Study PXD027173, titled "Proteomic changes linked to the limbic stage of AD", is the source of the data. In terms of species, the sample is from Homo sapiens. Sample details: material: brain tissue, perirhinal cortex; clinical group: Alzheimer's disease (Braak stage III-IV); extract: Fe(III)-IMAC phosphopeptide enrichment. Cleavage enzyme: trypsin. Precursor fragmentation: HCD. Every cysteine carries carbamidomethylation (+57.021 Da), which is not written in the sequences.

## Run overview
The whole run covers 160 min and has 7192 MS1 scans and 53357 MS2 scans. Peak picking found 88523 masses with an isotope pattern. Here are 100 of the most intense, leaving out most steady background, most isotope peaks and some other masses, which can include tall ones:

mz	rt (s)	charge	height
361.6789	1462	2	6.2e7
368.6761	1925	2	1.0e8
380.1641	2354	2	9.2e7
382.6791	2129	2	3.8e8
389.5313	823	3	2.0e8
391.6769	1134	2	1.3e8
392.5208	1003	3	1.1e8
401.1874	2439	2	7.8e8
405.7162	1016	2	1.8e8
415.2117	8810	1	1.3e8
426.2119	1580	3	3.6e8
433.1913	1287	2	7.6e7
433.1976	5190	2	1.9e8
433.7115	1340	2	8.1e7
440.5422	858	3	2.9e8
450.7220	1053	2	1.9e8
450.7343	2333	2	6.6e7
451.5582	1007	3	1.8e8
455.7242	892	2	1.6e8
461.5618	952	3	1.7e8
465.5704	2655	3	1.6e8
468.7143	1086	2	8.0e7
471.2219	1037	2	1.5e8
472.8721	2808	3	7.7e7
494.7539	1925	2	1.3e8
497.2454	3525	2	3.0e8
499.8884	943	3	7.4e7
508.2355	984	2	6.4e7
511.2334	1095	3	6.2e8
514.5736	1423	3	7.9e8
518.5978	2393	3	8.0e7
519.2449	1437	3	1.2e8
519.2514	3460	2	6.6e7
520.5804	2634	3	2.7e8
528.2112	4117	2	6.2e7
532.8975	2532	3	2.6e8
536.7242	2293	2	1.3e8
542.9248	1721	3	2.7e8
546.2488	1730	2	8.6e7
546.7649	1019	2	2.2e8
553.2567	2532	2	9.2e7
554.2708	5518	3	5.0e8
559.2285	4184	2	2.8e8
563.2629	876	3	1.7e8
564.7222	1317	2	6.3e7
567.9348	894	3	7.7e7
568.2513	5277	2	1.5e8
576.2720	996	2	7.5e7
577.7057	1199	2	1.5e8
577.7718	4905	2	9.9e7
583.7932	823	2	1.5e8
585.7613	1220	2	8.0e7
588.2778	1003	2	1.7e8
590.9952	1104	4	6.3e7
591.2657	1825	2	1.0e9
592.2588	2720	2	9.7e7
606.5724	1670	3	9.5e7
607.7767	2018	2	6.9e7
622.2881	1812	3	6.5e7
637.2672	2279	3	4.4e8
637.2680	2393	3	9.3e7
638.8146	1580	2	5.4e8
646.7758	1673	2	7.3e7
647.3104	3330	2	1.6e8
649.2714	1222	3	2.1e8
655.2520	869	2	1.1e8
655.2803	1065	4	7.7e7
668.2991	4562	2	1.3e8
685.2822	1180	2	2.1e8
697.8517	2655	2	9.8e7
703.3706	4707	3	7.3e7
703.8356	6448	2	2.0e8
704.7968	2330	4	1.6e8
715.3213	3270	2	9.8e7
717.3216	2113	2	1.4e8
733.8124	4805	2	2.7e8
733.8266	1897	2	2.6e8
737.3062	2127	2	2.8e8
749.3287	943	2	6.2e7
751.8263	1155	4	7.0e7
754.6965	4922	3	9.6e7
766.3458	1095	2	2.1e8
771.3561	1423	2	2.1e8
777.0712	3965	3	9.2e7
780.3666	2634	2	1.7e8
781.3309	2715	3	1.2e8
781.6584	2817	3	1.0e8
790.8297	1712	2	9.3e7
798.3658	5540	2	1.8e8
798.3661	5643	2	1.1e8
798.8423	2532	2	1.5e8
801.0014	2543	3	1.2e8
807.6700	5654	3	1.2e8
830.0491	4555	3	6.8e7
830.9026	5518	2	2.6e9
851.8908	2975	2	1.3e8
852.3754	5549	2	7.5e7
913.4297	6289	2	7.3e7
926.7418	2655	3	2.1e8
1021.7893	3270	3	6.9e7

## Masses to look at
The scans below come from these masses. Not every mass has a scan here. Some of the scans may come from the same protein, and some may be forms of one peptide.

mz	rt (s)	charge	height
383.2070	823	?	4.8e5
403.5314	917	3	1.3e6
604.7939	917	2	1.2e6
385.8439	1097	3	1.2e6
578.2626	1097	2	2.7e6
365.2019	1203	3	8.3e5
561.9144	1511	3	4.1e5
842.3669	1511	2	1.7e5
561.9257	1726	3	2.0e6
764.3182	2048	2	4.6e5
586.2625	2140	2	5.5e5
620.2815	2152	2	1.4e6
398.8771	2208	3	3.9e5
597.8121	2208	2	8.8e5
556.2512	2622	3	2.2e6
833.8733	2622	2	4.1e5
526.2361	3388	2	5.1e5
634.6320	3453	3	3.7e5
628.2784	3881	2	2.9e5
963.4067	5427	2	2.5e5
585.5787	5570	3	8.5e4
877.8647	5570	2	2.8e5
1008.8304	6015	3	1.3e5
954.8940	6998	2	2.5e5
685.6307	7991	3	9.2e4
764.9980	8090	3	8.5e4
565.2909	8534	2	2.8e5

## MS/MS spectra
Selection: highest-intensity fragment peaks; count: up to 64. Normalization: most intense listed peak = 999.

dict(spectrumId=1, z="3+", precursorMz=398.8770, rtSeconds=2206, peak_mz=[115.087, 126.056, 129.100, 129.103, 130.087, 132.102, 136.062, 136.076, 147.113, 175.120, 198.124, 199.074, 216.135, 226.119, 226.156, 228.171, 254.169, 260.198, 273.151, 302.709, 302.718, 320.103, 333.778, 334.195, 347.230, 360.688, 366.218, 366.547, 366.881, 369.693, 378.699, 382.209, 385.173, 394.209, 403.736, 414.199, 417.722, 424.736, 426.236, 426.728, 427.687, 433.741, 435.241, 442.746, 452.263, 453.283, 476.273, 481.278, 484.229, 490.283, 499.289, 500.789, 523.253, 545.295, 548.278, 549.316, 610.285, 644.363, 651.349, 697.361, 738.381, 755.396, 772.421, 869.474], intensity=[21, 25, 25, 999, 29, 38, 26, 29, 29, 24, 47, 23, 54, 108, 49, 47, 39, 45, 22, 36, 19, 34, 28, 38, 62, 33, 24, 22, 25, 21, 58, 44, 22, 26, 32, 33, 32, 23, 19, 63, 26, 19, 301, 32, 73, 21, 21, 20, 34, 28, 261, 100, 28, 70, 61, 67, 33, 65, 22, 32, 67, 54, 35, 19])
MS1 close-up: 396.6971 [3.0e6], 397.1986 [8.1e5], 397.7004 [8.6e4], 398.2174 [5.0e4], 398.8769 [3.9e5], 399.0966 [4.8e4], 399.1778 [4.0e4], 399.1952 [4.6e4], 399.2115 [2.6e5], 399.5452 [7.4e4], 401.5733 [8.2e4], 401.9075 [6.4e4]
Call: VKPQVS[+79.9663]ESKL
Estimated confidence: 0.99
Protein: Acyl-coenzyme A thioesterase 8 (ACOT8, O14734)
What each peak is:
132.102: y1
228.171: b2
260.198: y2
273.151: y5-H3PO4²⁺
347.230: y3
366.218: precursor-H3PO4³⁺
435.241: y8-H3PO4²⁺
453.283: b4
476.273: y4
484.229: y8²⁺
499.289: y9-H3PO4²⁺
545.295: y5-H3PO4
548.278: y9²⁺
644.363: y6-H3PO4
772.421: y7-H3PO4
869.474: y8-H3PO4

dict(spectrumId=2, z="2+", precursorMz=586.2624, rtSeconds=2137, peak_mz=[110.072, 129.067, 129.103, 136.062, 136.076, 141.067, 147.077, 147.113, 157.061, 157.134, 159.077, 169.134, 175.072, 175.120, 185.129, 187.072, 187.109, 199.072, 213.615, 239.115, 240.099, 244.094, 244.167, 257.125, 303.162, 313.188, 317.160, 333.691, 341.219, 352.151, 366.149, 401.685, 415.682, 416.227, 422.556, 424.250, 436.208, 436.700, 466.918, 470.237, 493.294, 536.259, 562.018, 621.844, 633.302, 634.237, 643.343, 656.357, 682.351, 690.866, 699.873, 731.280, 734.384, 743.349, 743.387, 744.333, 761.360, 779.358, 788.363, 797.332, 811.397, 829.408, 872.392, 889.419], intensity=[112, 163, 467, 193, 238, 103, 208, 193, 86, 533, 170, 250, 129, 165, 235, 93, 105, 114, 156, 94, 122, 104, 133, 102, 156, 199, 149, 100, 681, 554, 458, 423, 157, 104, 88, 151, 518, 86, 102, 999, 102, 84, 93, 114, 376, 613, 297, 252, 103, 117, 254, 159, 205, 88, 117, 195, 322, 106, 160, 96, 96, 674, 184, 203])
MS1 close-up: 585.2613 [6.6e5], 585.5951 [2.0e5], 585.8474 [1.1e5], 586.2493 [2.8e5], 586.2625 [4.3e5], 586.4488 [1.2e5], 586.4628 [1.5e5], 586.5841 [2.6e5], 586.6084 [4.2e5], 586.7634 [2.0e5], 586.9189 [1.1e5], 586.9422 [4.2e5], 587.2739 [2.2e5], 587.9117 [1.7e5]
Call: ALQQYPS[+79.9663]ER
Estimated confidence: 0.99
Protein: Isoform 5 of E3 ubiquitin-protein ligase TRIM9 (TRIM9, Q9C026-5)
What each peak is:
136.076: immonium Y
157.134: a2
175.120: y1
185.129: b2
313.188: b3
470.237: y4-H3PO4
633.302: y5-H3PO4
731.280: y5
761.360: y6-H3PO4
889.419: y7-H3PO4

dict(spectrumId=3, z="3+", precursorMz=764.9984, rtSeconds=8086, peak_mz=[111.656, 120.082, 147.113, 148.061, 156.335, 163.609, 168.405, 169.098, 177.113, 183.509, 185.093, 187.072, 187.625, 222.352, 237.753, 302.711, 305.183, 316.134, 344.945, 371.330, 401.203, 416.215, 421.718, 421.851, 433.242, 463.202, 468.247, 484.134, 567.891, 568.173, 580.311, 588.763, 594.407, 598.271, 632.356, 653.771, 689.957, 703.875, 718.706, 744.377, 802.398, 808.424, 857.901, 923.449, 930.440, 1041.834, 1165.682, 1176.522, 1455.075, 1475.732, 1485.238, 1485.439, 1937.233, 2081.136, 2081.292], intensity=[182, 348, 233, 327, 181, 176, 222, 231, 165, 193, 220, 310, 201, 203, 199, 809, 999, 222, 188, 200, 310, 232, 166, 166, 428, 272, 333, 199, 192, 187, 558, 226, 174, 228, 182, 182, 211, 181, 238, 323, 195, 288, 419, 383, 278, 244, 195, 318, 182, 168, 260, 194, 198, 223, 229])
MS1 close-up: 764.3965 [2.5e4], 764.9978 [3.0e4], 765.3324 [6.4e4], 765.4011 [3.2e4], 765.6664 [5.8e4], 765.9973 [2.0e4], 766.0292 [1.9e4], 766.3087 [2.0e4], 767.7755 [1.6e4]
Call: SPMFPALGEAS[+79.9663]SDDDLFQSAK
Estimated confidence: 0.65
Not ruled out: SPMFPALGEASS[+79.9663]DDDLFQSAK, probability 0.30
Protein: WASH complex subunit 2A (WASHC2A, Q641Q2) (or a close relative)
What each peak is, assuming the first:
120.082: immonium F
147.113: y1
185.093: b2
305.183: y3
316.134: b3
416.215: y4-NH3
433.242: y4
463.202: b4
468.247: PALGE internal
580.311: y5
744.377: b7
808.424: y7
923.449: y8
930.440: b9

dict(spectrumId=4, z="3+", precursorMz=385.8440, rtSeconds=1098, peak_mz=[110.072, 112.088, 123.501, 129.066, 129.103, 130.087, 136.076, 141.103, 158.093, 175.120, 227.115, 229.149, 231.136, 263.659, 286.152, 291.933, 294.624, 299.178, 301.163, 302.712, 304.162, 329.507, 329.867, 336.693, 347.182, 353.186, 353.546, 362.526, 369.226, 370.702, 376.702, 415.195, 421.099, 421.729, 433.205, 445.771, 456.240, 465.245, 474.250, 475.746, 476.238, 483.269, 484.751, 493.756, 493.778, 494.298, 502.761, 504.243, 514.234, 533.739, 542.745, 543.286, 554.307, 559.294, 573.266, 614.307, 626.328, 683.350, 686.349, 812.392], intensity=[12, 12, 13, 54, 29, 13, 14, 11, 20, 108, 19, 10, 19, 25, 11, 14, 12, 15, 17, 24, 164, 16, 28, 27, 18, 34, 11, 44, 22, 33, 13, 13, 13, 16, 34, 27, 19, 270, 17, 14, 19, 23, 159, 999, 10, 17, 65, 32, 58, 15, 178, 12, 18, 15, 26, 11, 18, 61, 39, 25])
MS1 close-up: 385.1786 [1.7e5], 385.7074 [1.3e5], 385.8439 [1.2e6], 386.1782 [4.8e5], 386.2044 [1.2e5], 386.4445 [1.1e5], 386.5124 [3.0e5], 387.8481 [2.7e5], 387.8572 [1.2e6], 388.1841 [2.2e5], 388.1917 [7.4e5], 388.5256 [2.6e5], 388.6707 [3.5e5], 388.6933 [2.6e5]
Call: AGSRLS[+79.9663]AEER
Estimated confidence: 0.95
Protein: Syntaxin-12 (STX12, Q86Y82)
What each peak is:
112.088: immonium R-NH3
129.066: b2
158.093: y1-NH3
175.120: y1
286.152: y2-H2O
301.163: GSR internal
304.162: y2
353.186: precursor-H3PO4³⁺
415.195: y3-H2O
421.729: y7-H3PO4²⁺
433.205: y3
465.245: y8-H3PO4²⁺
493.756: y9-H3PO4²⁺
504.243: y4
514.234: y8²⁺
533.739: y9-H2O²⁺
542.745: y9²⁺
554.307: b6-H3PO4
573.266: y5-H3PO4
686.349: y6-H3PO4

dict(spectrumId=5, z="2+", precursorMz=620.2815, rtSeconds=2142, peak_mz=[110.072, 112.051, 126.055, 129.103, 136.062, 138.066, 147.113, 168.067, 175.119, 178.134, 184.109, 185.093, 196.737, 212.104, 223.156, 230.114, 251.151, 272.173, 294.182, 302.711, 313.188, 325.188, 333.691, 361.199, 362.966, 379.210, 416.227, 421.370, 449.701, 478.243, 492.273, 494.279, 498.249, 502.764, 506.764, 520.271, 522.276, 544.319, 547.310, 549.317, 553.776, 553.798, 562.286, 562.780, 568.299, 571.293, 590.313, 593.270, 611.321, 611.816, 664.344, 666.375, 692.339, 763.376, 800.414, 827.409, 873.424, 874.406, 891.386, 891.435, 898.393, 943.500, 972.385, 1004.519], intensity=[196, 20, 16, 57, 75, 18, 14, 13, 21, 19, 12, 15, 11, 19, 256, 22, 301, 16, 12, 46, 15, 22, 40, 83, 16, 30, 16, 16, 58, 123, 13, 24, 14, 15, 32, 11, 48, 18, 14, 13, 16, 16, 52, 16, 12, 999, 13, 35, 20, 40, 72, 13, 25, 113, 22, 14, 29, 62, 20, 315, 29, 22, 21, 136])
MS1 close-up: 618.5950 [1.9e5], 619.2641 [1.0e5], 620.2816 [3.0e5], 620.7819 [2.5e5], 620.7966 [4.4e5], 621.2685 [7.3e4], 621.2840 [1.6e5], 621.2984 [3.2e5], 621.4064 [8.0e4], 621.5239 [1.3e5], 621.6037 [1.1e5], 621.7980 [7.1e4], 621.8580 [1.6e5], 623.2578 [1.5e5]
Call: HLQAVDYAS[+79.9663]R
Estimated confidence: 0.99
Protein: Synaptic vesicle glycoprotein 2A (SV2A, Q7L0J3)
What each peak is:
110.072: immonium H
175.119: y1
223.156: a2
251.151: b2
313.188: LQA internal
361.199: b3-H2O
379.210: b3
478.243: y4-H3PO4
502.764: y9-H3PO4²⁺
549.317: b5
571.293: precursor-H3PO4²⁺
593.270: y5-H3PO4
664.344: b6
692.339: y6-H3PO4
763.376: y7-H3PO4
827.409: b7
891.435: y8-H3PO4
972.385: y8-NH3
1004.519: y9-H3PO4

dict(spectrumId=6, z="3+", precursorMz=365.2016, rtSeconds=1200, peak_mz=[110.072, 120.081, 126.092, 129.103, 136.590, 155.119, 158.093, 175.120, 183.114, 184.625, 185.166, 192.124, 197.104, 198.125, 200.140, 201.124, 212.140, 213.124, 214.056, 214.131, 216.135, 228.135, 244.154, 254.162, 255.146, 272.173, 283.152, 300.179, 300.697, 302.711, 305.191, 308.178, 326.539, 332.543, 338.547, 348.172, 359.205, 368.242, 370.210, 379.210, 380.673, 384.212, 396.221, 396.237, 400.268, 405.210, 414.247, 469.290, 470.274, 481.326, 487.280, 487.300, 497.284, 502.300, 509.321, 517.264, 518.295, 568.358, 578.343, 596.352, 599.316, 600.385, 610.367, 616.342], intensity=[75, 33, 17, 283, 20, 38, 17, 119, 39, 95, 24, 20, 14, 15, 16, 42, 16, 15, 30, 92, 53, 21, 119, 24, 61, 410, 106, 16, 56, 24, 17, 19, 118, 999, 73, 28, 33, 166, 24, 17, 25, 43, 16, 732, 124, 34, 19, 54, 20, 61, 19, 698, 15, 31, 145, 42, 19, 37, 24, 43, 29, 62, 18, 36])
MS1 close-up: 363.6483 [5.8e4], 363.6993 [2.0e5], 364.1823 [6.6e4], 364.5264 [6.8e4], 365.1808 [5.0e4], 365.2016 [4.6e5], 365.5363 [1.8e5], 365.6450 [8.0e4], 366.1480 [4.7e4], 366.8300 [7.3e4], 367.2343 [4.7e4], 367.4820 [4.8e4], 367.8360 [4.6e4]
Call: RGS[+79.9663]ILSKPR
Estimated confidence: 0.99
Protein: Potassium voltage-gated channel subfamily KQT member 2 (KCNQ2, O43526)
What each peak is:
136.590: y2²⁺
158.093: y1-NH3
175.120: y1
183.114: LS-H2O internal
192.124: y3-NH3²⁺
197.104: b2-NH3
198.125: SK-H2O internal
201.124: LS internal
214.131: b2
216.135: SK internal
244.154: y4²⁺
254.162: y2-H2O
255.146: y2-NH3
272.173: y2
283.152: b3-H3PO4
300.697: y5²⁺
332.543: precursor-H3PO4³⁺
396.237: b4-H3PO4
400.268: y3
469.290: y4-H2O
470.274: y4-NH3
487.300: y4
509.321: b5-H3PO4
596.352: b6-H3PO4
600.385: y5

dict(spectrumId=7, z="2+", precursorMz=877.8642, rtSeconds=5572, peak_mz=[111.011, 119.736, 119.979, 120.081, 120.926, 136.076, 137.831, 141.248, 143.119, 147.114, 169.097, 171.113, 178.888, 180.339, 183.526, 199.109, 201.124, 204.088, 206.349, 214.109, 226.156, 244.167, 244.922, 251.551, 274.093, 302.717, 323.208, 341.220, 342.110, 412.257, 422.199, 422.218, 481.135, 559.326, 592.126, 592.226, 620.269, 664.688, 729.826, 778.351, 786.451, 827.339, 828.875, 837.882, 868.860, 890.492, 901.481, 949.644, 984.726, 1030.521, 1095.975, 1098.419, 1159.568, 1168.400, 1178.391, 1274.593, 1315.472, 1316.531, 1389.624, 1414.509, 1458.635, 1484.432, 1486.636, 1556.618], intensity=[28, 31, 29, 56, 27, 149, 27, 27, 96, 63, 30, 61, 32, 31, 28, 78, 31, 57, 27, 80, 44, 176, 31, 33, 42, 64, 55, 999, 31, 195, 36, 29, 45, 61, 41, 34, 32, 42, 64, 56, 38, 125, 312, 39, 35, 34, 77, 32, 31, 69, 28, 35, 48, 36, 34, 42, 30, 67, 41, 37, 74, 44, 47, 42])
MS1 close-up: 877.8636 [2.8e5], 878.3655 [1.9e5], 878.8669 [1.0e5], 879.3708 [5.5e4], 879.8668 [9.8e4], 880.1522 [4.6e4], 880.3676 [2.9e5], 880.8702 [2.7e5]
Call: TPS[+79.9663]DDEEDNLFAPPK
Estimated confidence: 0.99
Protein: WASH complex subunit 2A (WASHC2A, Q641Q2) (or a close relative)
What each peak is:
120.081: immonium F
147.114: y1
169.097: AP internal
171.113: a2
199.109: b2
226.156: y2-H2O
244.167: y2
323.208: y3-H2O
341.220: y3
412.257: y4
481.135: b4
559.326: y5
729.826: y13-H3PO4²⁺
778.351: y14-H3PO4²⁺
786.451: y7
827.339: y14²⁺
828.875: precursor-H3PO4²⁺
868.860: precursor-H2O²⁺
901.481: y8
1030.521: y9
1098.419: b10-H3PO4
1159.568: y10
1178.391: b10-H2O
1274.593: y11
1316.531: b12-H3PO4
1389.624: y12
1414.509: b12
1458.635: y13-H3PO4
1556.618: y13

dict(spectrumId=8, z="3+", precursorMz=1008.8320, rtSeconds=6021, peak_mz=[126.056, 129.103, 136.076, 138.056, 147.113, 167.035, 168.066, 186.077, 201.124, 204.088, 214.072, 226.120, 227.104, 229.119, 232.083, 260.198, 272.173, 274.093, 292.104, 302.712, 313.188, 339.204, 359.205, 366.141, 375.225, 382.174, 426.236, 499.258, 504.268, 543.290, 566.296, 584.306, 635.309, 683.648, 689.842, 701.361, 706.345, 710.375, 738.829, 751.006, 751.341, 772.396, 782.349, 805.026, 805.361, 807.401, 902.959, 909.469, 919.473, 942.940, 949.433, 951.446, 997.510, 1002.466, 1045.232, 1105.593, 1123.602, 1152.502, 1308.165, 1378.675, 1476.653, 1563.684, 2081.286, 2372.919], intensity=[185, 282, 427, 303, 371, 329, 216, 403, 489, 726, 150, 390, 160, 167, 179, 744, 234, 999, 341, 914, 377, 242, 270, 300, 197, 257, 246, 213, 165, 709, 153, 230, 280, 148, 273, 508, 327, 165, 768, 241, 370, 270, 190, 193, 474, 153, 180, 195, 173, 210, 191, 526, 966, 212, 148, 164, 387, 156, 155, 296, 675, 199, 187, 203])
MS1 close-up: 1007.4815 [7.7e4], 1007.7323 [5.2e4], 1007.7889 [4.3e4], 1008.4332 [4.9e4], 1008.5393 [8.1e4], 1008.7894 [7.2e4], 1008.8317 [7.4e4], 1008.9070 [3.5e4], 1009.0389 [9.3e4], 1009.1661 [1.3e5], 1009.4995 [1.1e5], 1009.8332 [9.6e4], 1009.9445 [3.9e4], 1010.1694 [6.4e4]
Call: LAQPSSPEVLTPQLSPGS[+79.9663]GTPQAGTPSPSR
Estimated confidence: 0.45
Not ruled out: LAQPSSPEVLTPQLSPGSGT[+79.9663]PQAGTPSPSR, probability 0.45
Protein: Reticulon-2 (RTN2, O75298)
What each peak is, assuming the first:
313.188: b3
339.204: PQL internal
359.205: y3
426.236: PQLS internal
499.258: y10²⁺
543.290: y5
566.296: b6-H2O
584.306: b6
689.842: y15-H3PO4²⁺
701.361: y7
738.829: y15²⁺
772.396: y8
782.349: y16²⁺
909.469: b9
942.940: y19-NH3²⁺
951.446: y19²⁺
997.510: y10
1105.593: b11-H2O
1123.602: b11
1378.675: y15-H3PO4
1476.653: y15
1563.684: y16

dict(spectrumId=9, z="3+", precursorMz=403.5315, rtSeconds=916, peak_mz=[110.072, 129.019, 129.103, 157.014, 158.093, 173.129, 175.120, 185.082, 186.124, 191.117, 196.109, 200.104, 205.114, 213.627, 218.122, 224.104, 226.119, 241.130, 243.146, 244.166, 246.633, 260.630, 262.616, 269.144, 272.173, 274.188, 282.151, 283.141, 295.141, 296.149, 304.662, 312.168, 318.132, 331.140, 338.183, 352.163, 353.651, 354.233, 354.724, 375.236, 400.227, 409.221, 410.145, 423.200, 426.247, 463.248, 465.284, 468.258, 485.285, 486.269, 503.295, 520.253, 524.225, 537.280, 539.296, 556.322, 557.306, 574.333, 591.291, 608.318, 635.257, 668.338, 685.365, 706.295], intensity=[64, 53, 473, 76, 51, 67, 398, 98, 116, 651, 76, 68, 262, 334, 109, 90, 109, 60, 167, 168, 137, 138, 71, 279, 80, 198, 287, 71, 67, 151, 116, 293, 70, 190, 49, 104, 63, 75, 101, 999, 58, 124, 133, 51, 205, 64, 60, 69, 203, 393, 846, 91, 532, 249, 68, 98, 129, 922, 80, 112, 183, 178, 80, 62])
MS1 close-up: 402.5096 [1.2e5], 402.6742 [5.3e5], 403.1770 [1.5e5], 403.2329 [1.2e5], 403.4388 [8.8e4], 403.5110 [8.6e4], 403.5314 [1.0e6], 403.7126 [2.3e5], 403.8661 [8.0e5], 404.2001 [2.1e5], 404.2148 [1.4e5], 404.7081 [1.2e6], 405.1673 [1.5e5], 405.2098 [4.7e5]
Call: GKGS[+79.9663]PQAQTVR
Estimated confidence: 0.99
Protein: Potassium voltage-gated channel subfamily KQT member 2 (KCNQ2, O43526)
What each peak is:
158.093: y1-NH3
175.120: y1
186.124: b2
200.104: QA internal
205.114: b5-H3PO4²⁺
226.119: b3-NH3
243.146: b3
269.144: b6-H3PO4²⁺
274.188: y2
304.662: b7-H3PO4²⁺
312.168: b4-H3PO4
318.132: b6²⁺
353.651: b7²⁺
375.236: y3
400.227: y7²⁺
409.221: b5-H3PO4
410.145: b4
463.248: y9-H3PO4²⁺
485.285: y4-H2O
486.269: y4-NH3
503.295: y4
537.280: b6-H3PO4
556.322: y5-H2O
557.306: y5-NH3
574.333: y5
608.318: b7-H3PO4
635.257: b6
685.365: y6-NH3
706.295: b7

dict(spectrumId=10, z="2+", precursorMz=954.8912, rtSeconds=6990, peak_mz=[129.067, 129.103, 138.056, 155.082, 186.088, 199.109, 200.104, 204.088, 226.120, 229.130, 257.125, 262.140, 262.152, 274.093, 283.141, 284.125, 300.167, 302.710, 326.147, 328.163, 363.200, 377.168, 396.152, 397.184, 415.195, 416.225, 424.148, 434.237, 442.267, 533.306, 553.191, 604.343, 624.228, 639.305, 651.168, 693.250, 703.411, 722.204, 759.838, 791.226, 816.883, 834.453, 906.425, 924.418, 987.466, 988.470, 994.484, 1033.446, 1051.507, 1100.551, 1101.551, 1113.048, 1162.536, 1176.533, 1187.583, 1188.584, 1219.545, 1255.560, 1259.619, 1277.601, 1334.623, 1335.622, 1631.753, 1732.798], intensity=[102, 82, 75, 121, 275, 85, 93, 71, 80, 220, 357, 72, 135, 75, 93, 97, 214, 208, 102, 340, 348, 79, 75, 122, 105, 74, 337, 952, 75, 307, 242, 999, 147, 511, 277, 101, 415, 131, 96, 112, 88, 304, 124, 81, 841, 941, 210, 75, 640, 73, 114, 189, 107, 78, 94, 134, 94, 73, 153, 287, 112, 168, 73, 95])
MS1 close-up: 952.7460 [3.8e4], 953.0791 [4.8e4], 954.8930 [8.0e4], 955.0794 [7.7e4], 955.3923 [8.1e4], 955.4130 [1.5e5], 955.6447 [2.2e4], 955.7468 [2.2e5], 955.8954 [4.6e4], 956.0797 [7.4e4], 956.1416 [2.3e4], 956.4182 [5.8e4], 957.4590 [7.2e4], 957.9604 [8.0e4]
Call: [-17.0265]-QNS[+79.9663]EEASLPGEDIVDDK
Estimated confidence: 0.90
Protein: Potassium voltage-gated channel subfamily KQT member 2 (KCNQ2, O43526)
What each peak is:
129.103: y1-H2O
262.140: y2
377.168: y3
424.148: b4-H3PO4
553.191: b5-H3PO4
624.228: b6-H3PO4
651.168: b5
722.204: b6
791.226: b7-H2O
987.466: y9
988.470: y9+i
1100.551: y10
1187.583: y11
1188.584: y11+i

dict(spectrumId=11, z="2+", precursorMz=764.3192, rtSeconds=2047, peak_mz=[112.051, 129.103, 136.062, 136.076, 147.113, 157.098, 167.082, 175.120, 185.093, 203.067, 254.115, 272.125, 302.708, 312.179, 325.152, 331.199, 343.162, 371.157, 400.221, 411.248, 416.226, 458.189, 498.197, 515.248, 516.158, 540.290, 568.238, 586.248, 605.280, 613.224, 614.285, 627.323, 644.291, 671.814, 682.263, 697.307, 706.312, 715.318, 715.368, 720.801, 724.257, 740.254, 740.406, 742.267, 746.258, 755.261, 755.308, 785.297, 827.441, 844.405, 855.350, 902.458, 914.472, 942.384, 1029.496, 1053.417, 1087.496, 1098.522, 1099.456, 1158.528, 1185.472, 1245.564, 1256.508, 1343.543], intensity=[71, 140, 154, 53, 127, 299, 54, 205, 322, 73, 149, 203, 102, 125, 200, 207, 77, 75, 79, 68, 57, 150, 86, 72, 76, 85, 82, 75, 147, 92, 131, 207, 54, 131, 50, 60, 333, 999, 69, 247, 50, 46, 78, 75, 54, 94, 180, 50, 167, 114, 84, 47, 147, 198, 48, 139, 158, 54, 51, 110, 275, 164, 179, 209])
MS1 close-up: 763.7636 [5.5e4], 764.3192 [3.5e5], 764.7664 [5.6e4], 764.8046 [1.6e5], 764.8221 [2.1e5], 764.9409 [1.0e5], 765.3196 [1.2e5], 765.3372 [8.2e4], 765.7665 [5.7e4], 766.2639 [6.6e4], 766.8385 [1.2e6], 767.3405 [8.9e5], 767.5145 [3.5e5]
Call: SPSADQSLEDS[+79.9663]PSK
Estimated confidence: 0.98
Protein: Potassium voltage-gated channel subfamily KQT member 2 (KCNQ2, O43526)
What each peak is:
129.103: y1-H2O
147.113: y1
157.098: a2
167.082: b2-H2O
185.093: b2
254.115: b3-H2O
272.125: b3
325.152: b4-H2O
331.199: y3
343.162: b4
371.157: PSAD internal
400.221: y4-H3PO4
458.189: b5
498.197: y4
515.248: y5-H3PO4
568.238: b6-H2O
586.248: b6
613.224: y5
644.291: y6-H3PO4
671.814: y13-H3PO4²⁺
720.801: y13²⁺
724.257: y6-H2O
742.267: y6
755.308: precursor-H2O²⁺
844.405: y8-H3PO4
855.350: y7
942.384: y8
1053.417: y9-NH3
1087.496: y10-H3PO4
1099.456: b11-H3PO4
1158.528: y11-H3PO4
1185.472: y10
1245.564: y12-H3PO4
1256.508: y11
1343.543: y12

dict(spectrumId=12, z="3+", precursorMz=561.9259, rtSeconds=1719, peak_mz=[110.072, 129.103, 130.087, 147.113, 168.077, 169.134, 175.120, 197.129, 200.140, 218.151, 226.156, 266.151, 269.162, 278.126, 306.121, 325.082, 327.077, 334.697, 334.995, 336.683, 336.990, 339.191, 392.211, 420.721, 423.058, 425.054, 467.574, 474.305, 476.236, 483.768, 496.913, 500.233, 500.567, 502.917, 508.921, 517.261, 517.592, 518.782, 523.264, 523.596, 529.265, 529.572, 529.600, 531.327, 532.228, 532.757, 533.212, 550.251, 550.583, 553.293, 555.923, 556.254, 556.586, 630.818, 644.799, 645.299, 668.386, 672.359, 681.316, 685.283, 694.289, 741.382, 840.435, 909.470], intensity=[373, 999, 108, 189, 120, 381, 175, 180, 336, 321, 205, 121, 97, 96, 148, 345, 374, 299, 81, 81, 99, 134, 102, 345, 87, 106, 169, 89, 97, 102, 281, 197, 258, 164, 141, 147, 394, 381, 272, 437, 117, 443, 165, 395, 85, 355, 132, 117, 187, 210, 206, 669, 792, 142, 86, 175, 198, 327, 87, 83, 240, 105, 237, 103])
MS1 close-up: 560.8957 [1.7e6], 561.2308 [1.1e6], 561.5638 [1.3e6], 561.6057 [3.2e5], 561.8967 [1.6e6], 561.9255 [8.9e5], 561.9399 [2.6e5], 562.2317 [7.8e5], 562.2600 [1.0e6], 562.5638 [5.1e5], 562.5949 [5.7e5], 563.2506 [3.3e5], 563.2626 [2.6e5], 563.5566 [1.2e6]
Call: QGHGTS[+79.9663]PVGDHGSLVR
Estimated confidence: 0.98
Protein: Potassium voltage-gated channel subfamily KQT member 2 (KCNQ2, O43526)
What each peak is:
110.072: immonium H
168.077: b2-H2O
175.120: y1
306.121: b3-NH3
334.697: y6²⁺
392.211: y7²⁺
420.721: y8²⁺
474.305: y4
500.233: y14³⁺
500.567: y14³⁺+i
518.782: y10²⁺
529.265: precursor-H3PO4³⁺
529.600: precursor-H3PO4³⁺+i
531.327: y5
553.293: y11-H3PO4²⁺
555.923: precursor-H2O³⁺
556.254: precursor-NH3³⁺
556.586: precursor-NH3³⁺+i
668.386: y6
681.316: y13²⁺
840.435: y8

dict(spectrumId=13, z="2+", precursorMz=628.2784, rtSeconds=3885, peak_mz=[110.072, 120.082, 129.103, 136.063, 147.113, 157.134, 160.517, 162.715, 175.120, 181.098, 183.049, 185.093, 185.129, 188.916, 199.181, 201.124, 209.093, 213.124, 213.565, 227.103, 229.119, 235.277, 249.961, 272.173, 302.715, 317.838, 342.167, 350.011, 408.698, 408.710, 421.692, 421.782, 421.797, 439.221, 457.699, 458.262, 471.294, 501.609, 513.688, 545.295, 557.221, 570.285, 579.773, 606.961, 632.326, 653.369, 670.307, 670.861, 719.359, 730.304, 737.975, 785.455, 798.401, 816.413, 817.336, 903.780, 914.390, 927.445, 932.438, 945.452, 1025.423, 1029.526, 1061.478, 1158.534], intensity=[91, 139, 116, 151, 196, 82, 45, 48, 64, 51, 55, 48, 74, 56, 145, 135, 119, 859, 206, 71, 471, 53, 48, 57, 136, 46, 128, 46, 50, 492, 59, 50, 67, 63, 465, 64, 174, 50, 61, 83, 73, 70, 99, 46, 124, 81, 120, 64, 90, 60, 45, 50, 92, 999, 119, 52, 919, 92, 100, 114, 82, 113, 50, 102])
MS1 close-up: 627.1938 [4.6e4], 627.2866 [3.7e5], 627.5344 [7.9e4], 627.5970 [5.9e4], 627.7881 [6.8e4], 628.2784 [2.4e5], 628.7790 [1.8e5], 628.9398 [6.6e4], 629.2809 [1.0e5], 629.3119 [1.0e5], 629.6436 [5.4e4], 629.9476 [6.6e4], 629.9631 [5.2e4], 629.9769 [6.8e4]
Call: [+42.0106]-AVEPSSSES[+79.9663]IK
Estimated confidence: 0.70
Not ruled out: [+42.0106]-AVEPSSS[+79.9663]ESIK, probability 0.25
Protein: Isoform 2 of Copine-4 (CPNE4, Q96A23-2)
What each peak is, assuming the first:
129.103: y1-H2O
147.113: y1
185.093: PS internal
185.129: a2
201.124: VE-CO internal
209.093: EP-H2O internal
213.124: b2
227.103: EP internal
229.119: VE internal
342.167: b3
408.710: y8-H3PO4²⁺
439.221: b4
457.699: y8²⁺
458.262: y4-H3PO4
545.295: y5-H3PO4
632.326: y6-H3PO4
719.359: y7-H3PO4
730.304: y6
816.413: y8-H3PO4
817.336: y7
914.390: y8
945.452: y9-H3PO4
1025.423: y9-H2O

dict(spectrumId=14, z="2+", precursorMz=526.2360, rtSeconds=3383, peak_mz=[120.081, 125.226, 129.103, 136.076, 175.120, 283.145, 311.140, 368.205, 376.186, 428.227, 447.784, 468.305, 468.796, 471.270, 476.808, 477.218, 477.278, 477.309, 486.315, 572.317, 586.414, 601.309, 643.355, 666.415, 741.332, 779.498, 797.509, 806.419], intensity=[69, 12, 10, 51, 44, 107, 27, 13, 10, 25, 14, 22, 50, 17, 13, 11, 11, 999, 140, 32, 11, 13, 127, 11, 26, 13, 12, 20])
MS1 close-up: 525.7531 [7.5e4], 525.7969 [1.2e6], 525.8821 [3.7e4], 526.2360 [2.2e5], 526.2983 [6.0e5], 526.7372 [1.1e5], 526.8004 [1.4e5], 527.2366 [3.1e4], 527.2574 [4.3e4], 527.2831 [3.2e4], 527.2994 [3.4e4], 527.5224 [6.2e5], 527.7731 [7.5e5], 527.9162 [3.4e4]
Call: FYATNLS[+79.9663]R
Estimated confidence: 0.85
Not ruled out: FYAT[+79.9663]NLSR, probability 0.10
Protein: Potassium voltage-gated channel subfamily KQT member 2 (KCNQ2, O43526)
What each peak is, assuming the first:
120.081: immonium F
136.076: immonium Y
175.120: y1
283.145: a2
311.140: b2
471.270: y4-H3PO4
572.317: y5-H3PO4
643.355: y6-H3PO4
741.332: y6
806.419: y7-H3PO4

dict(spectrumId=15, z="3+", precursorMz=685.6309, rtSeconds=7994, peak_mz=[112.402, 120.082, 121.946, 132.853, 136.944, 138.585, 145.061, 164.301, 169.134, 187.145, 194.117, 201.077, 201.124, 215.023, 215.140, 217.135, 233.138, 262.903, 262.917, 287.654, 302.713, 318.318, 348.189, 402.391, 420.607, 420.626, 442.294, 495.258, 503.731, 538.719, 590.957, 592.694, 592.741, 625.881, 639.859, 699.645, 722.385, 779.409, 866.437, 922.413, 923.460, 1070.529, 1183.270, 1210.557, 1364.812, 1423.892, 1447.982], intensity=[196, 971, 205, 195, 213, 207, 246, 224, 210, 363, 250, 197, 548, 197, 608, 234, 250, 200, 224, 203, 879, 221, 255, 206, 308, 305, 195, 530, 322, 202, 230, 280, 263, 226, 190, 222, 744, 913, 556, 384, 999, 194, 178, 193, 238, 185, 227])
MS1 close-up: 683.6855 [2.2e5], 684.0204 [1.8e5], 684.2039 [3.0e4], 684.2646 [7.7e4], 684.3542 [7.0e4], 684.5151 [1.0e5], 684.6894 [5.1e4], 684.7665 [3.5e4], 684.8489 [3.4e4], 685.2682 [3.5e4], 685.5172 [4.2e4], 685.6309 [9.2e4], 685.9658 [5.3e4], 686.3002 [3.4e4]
Call: LTDEDFS[+79.9663]PFGSGGGLFSGGK
Estimated confidence: 0.90
Protein: WASH complex subunit 2A (WASHC2A, Q641Q2) (or a close relative)
What each peak is:
120.082: immonium F
145.061: GS internal
187.145: a2
215.140: b2
348.189: y4
495.258: y5
722.385: y8
779.409: y9
866.437: y10
922.413: y19-H3PO4²⁺
923.460: y11
1070.529: y12

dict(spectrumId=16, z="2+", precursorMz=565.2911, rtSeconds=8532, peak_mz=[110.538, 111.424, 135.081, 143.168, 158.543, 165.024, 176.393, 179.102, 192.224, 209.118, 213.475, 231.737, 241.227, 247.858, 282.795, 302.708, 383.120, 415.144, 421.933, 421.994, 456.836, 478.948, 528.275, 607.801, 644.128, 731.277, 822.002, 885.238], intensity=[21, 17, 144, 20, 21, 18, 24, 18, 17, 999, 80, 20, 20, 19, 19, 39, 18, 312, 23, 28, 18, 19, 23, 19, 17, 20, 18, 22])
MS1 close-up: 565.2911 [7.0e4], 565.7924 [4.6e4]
Call: unknown

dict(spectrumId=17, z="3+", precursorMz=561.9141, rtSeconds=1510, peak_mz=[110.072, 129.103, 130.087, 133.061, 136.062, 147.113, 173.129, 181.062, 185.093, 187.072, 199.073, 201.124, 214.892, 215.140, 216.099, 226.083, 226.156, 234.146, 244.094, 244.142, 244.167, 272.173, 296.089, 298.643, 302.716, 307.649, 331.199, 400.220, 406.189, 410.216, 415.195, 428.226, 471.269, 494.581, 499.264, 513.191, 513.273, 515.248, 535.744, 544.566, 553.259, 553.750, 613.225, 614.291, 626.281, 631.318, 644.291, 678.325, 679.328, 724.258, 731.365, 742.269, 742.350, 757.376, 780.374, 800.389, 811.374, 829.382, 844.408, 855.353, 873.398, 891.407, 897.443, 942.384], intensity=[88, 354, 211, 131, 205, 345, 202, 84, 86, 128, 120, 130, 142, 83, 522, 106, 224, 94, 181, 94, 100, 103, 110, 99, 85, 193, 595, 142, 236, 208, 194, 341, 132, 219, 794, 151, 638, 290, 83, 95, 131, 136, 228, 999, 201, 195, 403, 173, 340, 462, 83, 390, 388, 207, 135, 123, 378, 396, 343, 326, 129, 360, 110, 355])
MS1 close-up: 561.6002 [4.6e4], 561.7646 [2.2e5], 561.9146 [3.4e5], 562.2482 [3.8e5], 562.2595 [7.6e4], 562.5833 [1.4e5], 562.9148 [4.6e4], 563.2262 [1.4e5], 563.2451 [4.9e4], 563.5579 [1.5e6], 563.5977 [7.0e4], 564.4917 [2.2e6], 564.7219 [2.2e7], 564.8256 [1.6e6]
Relative to scan 11, the neutral mass is about 156.10 Da heavier. Shared peaks include scan 11's y1, y3, y5, y6, y7 and y8. Shifted by that mass: that scan's b3 to 428.226 (b4 here), b4 to 499.264 (b5 here), b5 to 614.291 (b6 here), b6 to 742.350 (b7 here).
Call: RSPSADQSLEDS[+79.9663]PSK
Estimated confidence: 0.99
Protein: Potassium voltage-gated channel subfamily KQT member 2 (KCNQ2, O43526)
What each peak is:
129.103: y1-H2O
130.087: y1-NH3
147.113: y1
173.129: SL-CO internal
185.093: SP internal
187.072: AD internal
201.124: SL internal
216.099: QS internal
234.146: y2
244.094: DQ internal
244.142: b2
298.643: b6-H2O²⁺
307.649: b6²⁺
331.199: y3
400.220: y4-H3PO4
406.189: b8-H2O²⁺
410.216: b4-H2O
415.195: b8²⁺
428.226: b4
471.269: a5
499.264: b5
515.248: y5-H3PO4
613.225: y5
614.291: b6
644.291: y6-H3PO4
724.258: y6-H2O
742.269: y6
742.350: b7
757.376: y7-H3PO4
811.374: b8-H2O
829.382: b8
844.408: y8-H3PO4
855.353: y7
942.384: y8

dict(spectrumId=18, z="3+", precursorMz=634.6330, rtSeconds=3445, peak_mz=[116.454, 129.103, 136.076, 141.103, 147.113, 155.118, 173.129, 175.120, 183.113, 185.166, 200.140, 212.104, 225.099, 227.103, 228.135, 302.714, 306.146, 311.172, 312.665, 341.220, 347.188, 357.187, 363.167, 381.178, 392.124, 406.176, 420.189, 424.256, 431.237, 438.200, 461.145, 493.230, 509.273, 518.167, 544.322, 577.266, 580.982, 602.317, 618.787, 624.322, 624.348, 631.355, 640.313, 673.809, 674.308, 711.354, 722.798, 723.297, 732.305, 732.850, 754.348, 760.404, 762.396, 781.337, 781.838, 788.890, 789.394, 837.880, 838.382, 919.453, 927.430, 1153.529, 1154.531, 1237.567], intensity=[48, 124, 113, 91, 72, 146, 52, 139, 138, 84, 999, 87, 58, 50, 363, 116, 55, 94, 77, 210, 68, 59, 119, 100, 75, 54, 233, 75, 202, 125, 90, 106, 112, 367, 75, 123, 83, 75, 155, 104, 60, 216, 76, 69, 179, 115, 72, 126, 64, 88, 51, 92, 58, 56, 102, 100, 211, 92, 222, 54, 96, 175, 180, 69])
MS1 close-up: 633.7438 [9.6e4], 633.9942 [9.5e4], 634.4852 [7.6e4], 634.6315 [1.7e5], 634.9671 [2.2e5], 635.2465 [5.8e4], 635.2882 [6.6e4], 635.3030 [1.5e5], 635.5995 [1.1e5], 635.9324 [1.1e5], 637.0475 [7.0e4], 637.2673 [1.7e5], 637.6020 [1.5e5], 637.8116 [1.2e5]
Call: NILVQT[+79.9663]PESESPQSHR
Estimated confidence: 0.99
Protein: Isoform 5 of E3 ubiquitin-protein ligase TRIM9 (TRIM9, Q9C026-5) (or a close relative)
What each peak is:
175.120: y1
200.140: a2
228.135: b2
312.665: y5²⁺
341.220: b3
577.266: y10²⁺
618.787: y11-H3PO4²⁺
624.322: y5
711.354: y6
722.798: y12-H2O²⁺
723.297: y12-NH3²⁺
781.337: y13²⁺
781.838: y13²⁺+i
788.890: y14-H3PO4²⁺
837.880: y14²⁺
927.430: y8
1153.529: y10
1154.531: y10+i

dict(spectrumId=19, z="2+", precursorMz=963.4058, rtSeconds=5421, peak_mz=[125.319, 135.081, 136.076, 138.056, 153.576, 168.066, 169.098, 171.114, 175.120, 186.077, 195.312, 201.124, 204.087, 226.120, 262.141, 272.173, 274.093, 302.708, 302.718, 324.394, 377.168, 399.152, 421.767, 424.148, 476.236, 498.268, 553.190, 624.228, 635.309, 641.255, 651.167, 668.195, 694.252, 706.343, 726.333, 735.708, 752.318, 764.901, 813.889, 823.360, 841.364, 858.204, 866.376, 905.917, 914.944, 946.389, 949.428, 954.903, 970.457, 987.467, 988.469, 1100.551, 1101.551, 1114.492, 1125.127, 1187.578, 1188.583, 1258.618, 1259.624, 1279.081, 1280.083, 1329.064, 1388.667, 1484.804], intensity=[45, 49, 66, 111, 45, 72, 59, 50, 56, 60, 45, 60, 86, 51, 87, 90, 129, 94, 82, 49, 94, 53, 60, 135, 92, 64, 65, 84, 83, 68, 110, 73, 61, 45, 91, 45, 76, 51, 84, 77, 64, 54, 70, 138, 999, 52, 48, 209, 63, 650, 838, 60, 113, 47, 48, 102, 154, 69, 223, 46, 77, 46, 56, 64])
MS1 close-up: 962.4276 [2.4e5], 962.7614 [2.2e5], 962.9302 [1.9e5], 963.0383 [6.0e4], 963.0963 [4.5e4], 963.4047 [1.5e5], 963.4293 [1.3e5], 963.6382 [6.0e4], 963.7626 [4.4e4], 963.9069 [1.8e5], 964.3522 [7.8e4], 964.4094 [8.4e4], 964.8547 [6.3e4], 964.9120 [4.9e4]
Compared with scan 10, this peptide measures about 17.03 Da heavier. The peaks in common include that scan's y2, y3, y9, y10 and y11. Moved by the same mass: scan 10's b5 to 668.195.
Call: QNS[+79.9663]EEASLPGEDIVDDK
Estimated confidence: 0.90
Protein: Potassium voltage-gated channel subfamily KQT member 2 (KCNQ2, O43526)
What each peak is:
262.141: y2
377.168: y3
399.152: PGED internal
476.236: y4
641.255: b6-H3PO4
651.167: b5-NH3
668.195: b5
841.364: b8-H3PO4
954.903: precursor-NH3²⁺
987.467: y9
1100.551: y10
1187.578: y11
1258.618: y12

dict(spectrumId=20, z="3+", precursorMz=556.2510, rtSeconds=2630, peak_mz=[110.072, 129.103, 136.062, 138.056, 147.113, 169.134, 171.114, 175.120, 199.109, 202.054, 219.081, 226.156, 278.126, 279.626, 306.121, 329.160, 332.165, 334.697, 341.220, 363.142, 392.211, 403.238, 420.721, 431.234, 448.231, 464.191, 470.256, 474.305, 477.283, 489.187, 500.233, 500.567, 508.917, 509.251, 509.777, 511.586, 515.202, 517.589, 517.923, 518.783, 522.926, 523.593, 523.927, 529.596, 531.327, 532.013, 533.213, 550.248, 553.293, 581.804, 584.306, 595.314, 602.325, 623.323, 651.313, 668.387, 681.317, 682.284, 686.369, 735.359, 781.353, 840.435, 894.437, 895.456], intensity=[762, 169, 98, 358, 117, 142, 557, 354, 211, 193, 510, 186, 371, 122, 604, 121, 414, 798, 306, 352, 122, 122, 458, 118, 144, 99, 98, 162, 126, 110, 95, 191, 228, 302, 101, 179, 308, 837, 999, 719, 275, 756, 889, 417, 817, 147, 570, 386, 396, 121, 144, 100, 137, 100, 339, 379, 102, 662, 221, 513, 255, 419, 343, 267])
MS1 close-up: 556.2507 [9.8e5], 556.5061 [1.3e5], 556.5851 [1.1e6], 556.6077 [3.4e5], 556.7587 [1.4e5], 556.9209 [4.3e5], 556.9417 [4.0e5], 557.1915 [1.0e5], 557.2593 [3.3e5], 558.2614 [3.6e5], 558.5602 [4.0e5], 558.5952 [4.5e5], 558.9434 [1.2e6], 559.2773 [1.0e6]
Relative to scan 12, this peptide measures about 17.02 Da lighter. The peaks in common include that scan's y6, y6²⁺, y7²⁺, y8, y8²⁺, y10²⁺, y13²⁺ and y14³⁺.
Call: [-17.0265]-QGHGTS[+79.9663]PVGDHGSLVR
Estimated confidence: 0.99
Protein: Potassium voltage-gated channel subfamily KQT member 2 (KCNQ2, O43526)
What each peak is:
110.072: immonium H
175.120: y1
278.126: a3
306.121: b3
334.697: y6²⁺
363.142: b4
392.211: y7²⁺
420.721: y8²⁺
464.191: b5
470.256: y9²⁺
474.305: y4
500.233: y14³⁺
509.777: y10-H2O²⁺
518.783: y10²⁺
523.593: precursor-H3PO4³⁺
523.927: precursor-H3PO4³⁺+i
531.327: y5
533.213: b6-H3PO4
550.248: precursor-H2O³⁺
553.293: y11-H3PO4²⁺
668.387: y6
681.317: y13²⁺
840.435: y8

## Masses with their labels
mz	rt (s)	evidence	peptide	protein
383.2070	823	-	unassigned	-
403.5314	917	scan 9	GKGS[+79.9663]PQAQTVR	KCNQ2
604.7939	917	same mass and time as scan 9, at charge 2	GKGS[+79.9663]PQAQTVR	KCNQ2
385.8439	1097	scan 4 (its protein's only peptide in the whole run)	AGSRLS[+79.9663]AEER	STX12 (rests on one peptide)
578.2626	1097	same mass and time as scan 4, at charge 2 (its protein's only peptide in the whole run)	AGSRLS[+79.9663]AEER	STX12 (rests on one peptide)
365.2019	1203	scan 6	RGS[+79.9663]ILSKPR	KCNQ2
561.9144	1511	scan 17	RSPSADQSLEDS[+79.9663]PSK	KCNQ2
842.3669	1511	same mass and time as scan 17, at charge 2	RSPSADQSLEDS[+79.9663]PSK	KCNQ2
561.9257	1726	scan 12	QGHGTS[+79.9663]PVGDHGSLVR	KCNQ2
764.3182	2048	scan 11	SPSADQSLEDS[+79.9663]PSK	KCNQ2
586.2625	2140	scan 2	ALQQYPS[+79.9663]ER	TRIM9
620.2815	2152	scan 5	HLQAVDYAS[+79.9663]R	SV2A
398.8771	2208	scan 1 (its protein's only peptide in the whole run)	VKPQVS[+79.9663]ESKL	ACOT8 (rests on one peptide)
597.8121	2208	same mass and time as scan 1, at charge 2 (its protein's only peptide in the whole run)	VKPQVS[+79.9663]ESKL	ACOT8 (rests on one peptide)
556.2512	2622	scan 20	[-17.0265]-QGHGTS[+79.9663]PVGDHGSLVR	KCNQ2
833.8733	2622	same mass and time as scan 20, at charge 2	[-17.0265]-QGHGTS[+79.9663]PVGDHGSLVR	KCNQ2
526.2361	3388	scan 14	FYATNLS[+79.9663]R (site uncertain)	KCNQ2
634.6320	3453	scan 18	NILVQT[+79.9663]PESESPQSHR	TRIM9 (or a close relative)
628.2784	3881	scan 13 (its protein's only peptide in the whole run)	[+42.0106]-AVEPSSSES[+79.9663]IK (site uncertain)	CPNE4 (rests on one peptide)
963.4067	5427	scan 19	QNS[+79.9663]EEASLPGEDIVDDK	KCNQ2
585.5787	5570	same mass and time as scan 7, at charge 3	TPS[+79.9663]DDEEDNLFAPPK	WASHC2A (or a close relative)
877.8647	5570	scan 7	TPS[+79.9663]DDEEDNLFAPPK	WASHC2A (or a close relative)
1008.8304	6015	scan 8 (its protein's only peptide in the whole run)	LAQPSSPEVLTPQLSPGS[+79.9663]GTPQAGTPSPSR (site uncertain)	RTN2 (rests on one peptide)
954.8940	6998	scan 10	[-17.0265]-QNS[+79.9663]EEASLPGEDIVDDK	KCNQ2
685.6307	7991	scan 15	LTDEDFS[+79.9663]PFGSGGGLFSGGK	WASHC2A (or a close relative)
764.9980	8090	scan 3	SPMFPALGEAS[+79.9663]SDDDLFQSAK (site uncertain)	WASHC2A (or a close relative)
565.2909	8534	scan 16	unassigned	-

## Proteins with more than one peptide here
- Scans 2 and 18: 2 peptides of Isoform 5 of E3 ubiquitin-protein ligase TRIM9 (TRIM9, Q9C026-5). These scans cover residues 36-51 and 537-545 of its 550 residues. 1 of the peptides could also come from a close relative.
- Scans 3, 7 and 15: 3 peptides of WASH complex subunit 2A (WASHC2A, Q641Q2). These scans cover residues 331-365 and 1169-1189 of its 1341 residues. Each could also come from a close relative.
- Scans 6, 9, 10, 11, 12, 14, 17, 19 and 20: 7 peptides of Potassium voltage-gated channel subfamily KQT member 2 (KCNQ2, O43526). These scans cover residues 50-58, 346-353, 454-479, 505-521 and 726-741 of its 872 residues.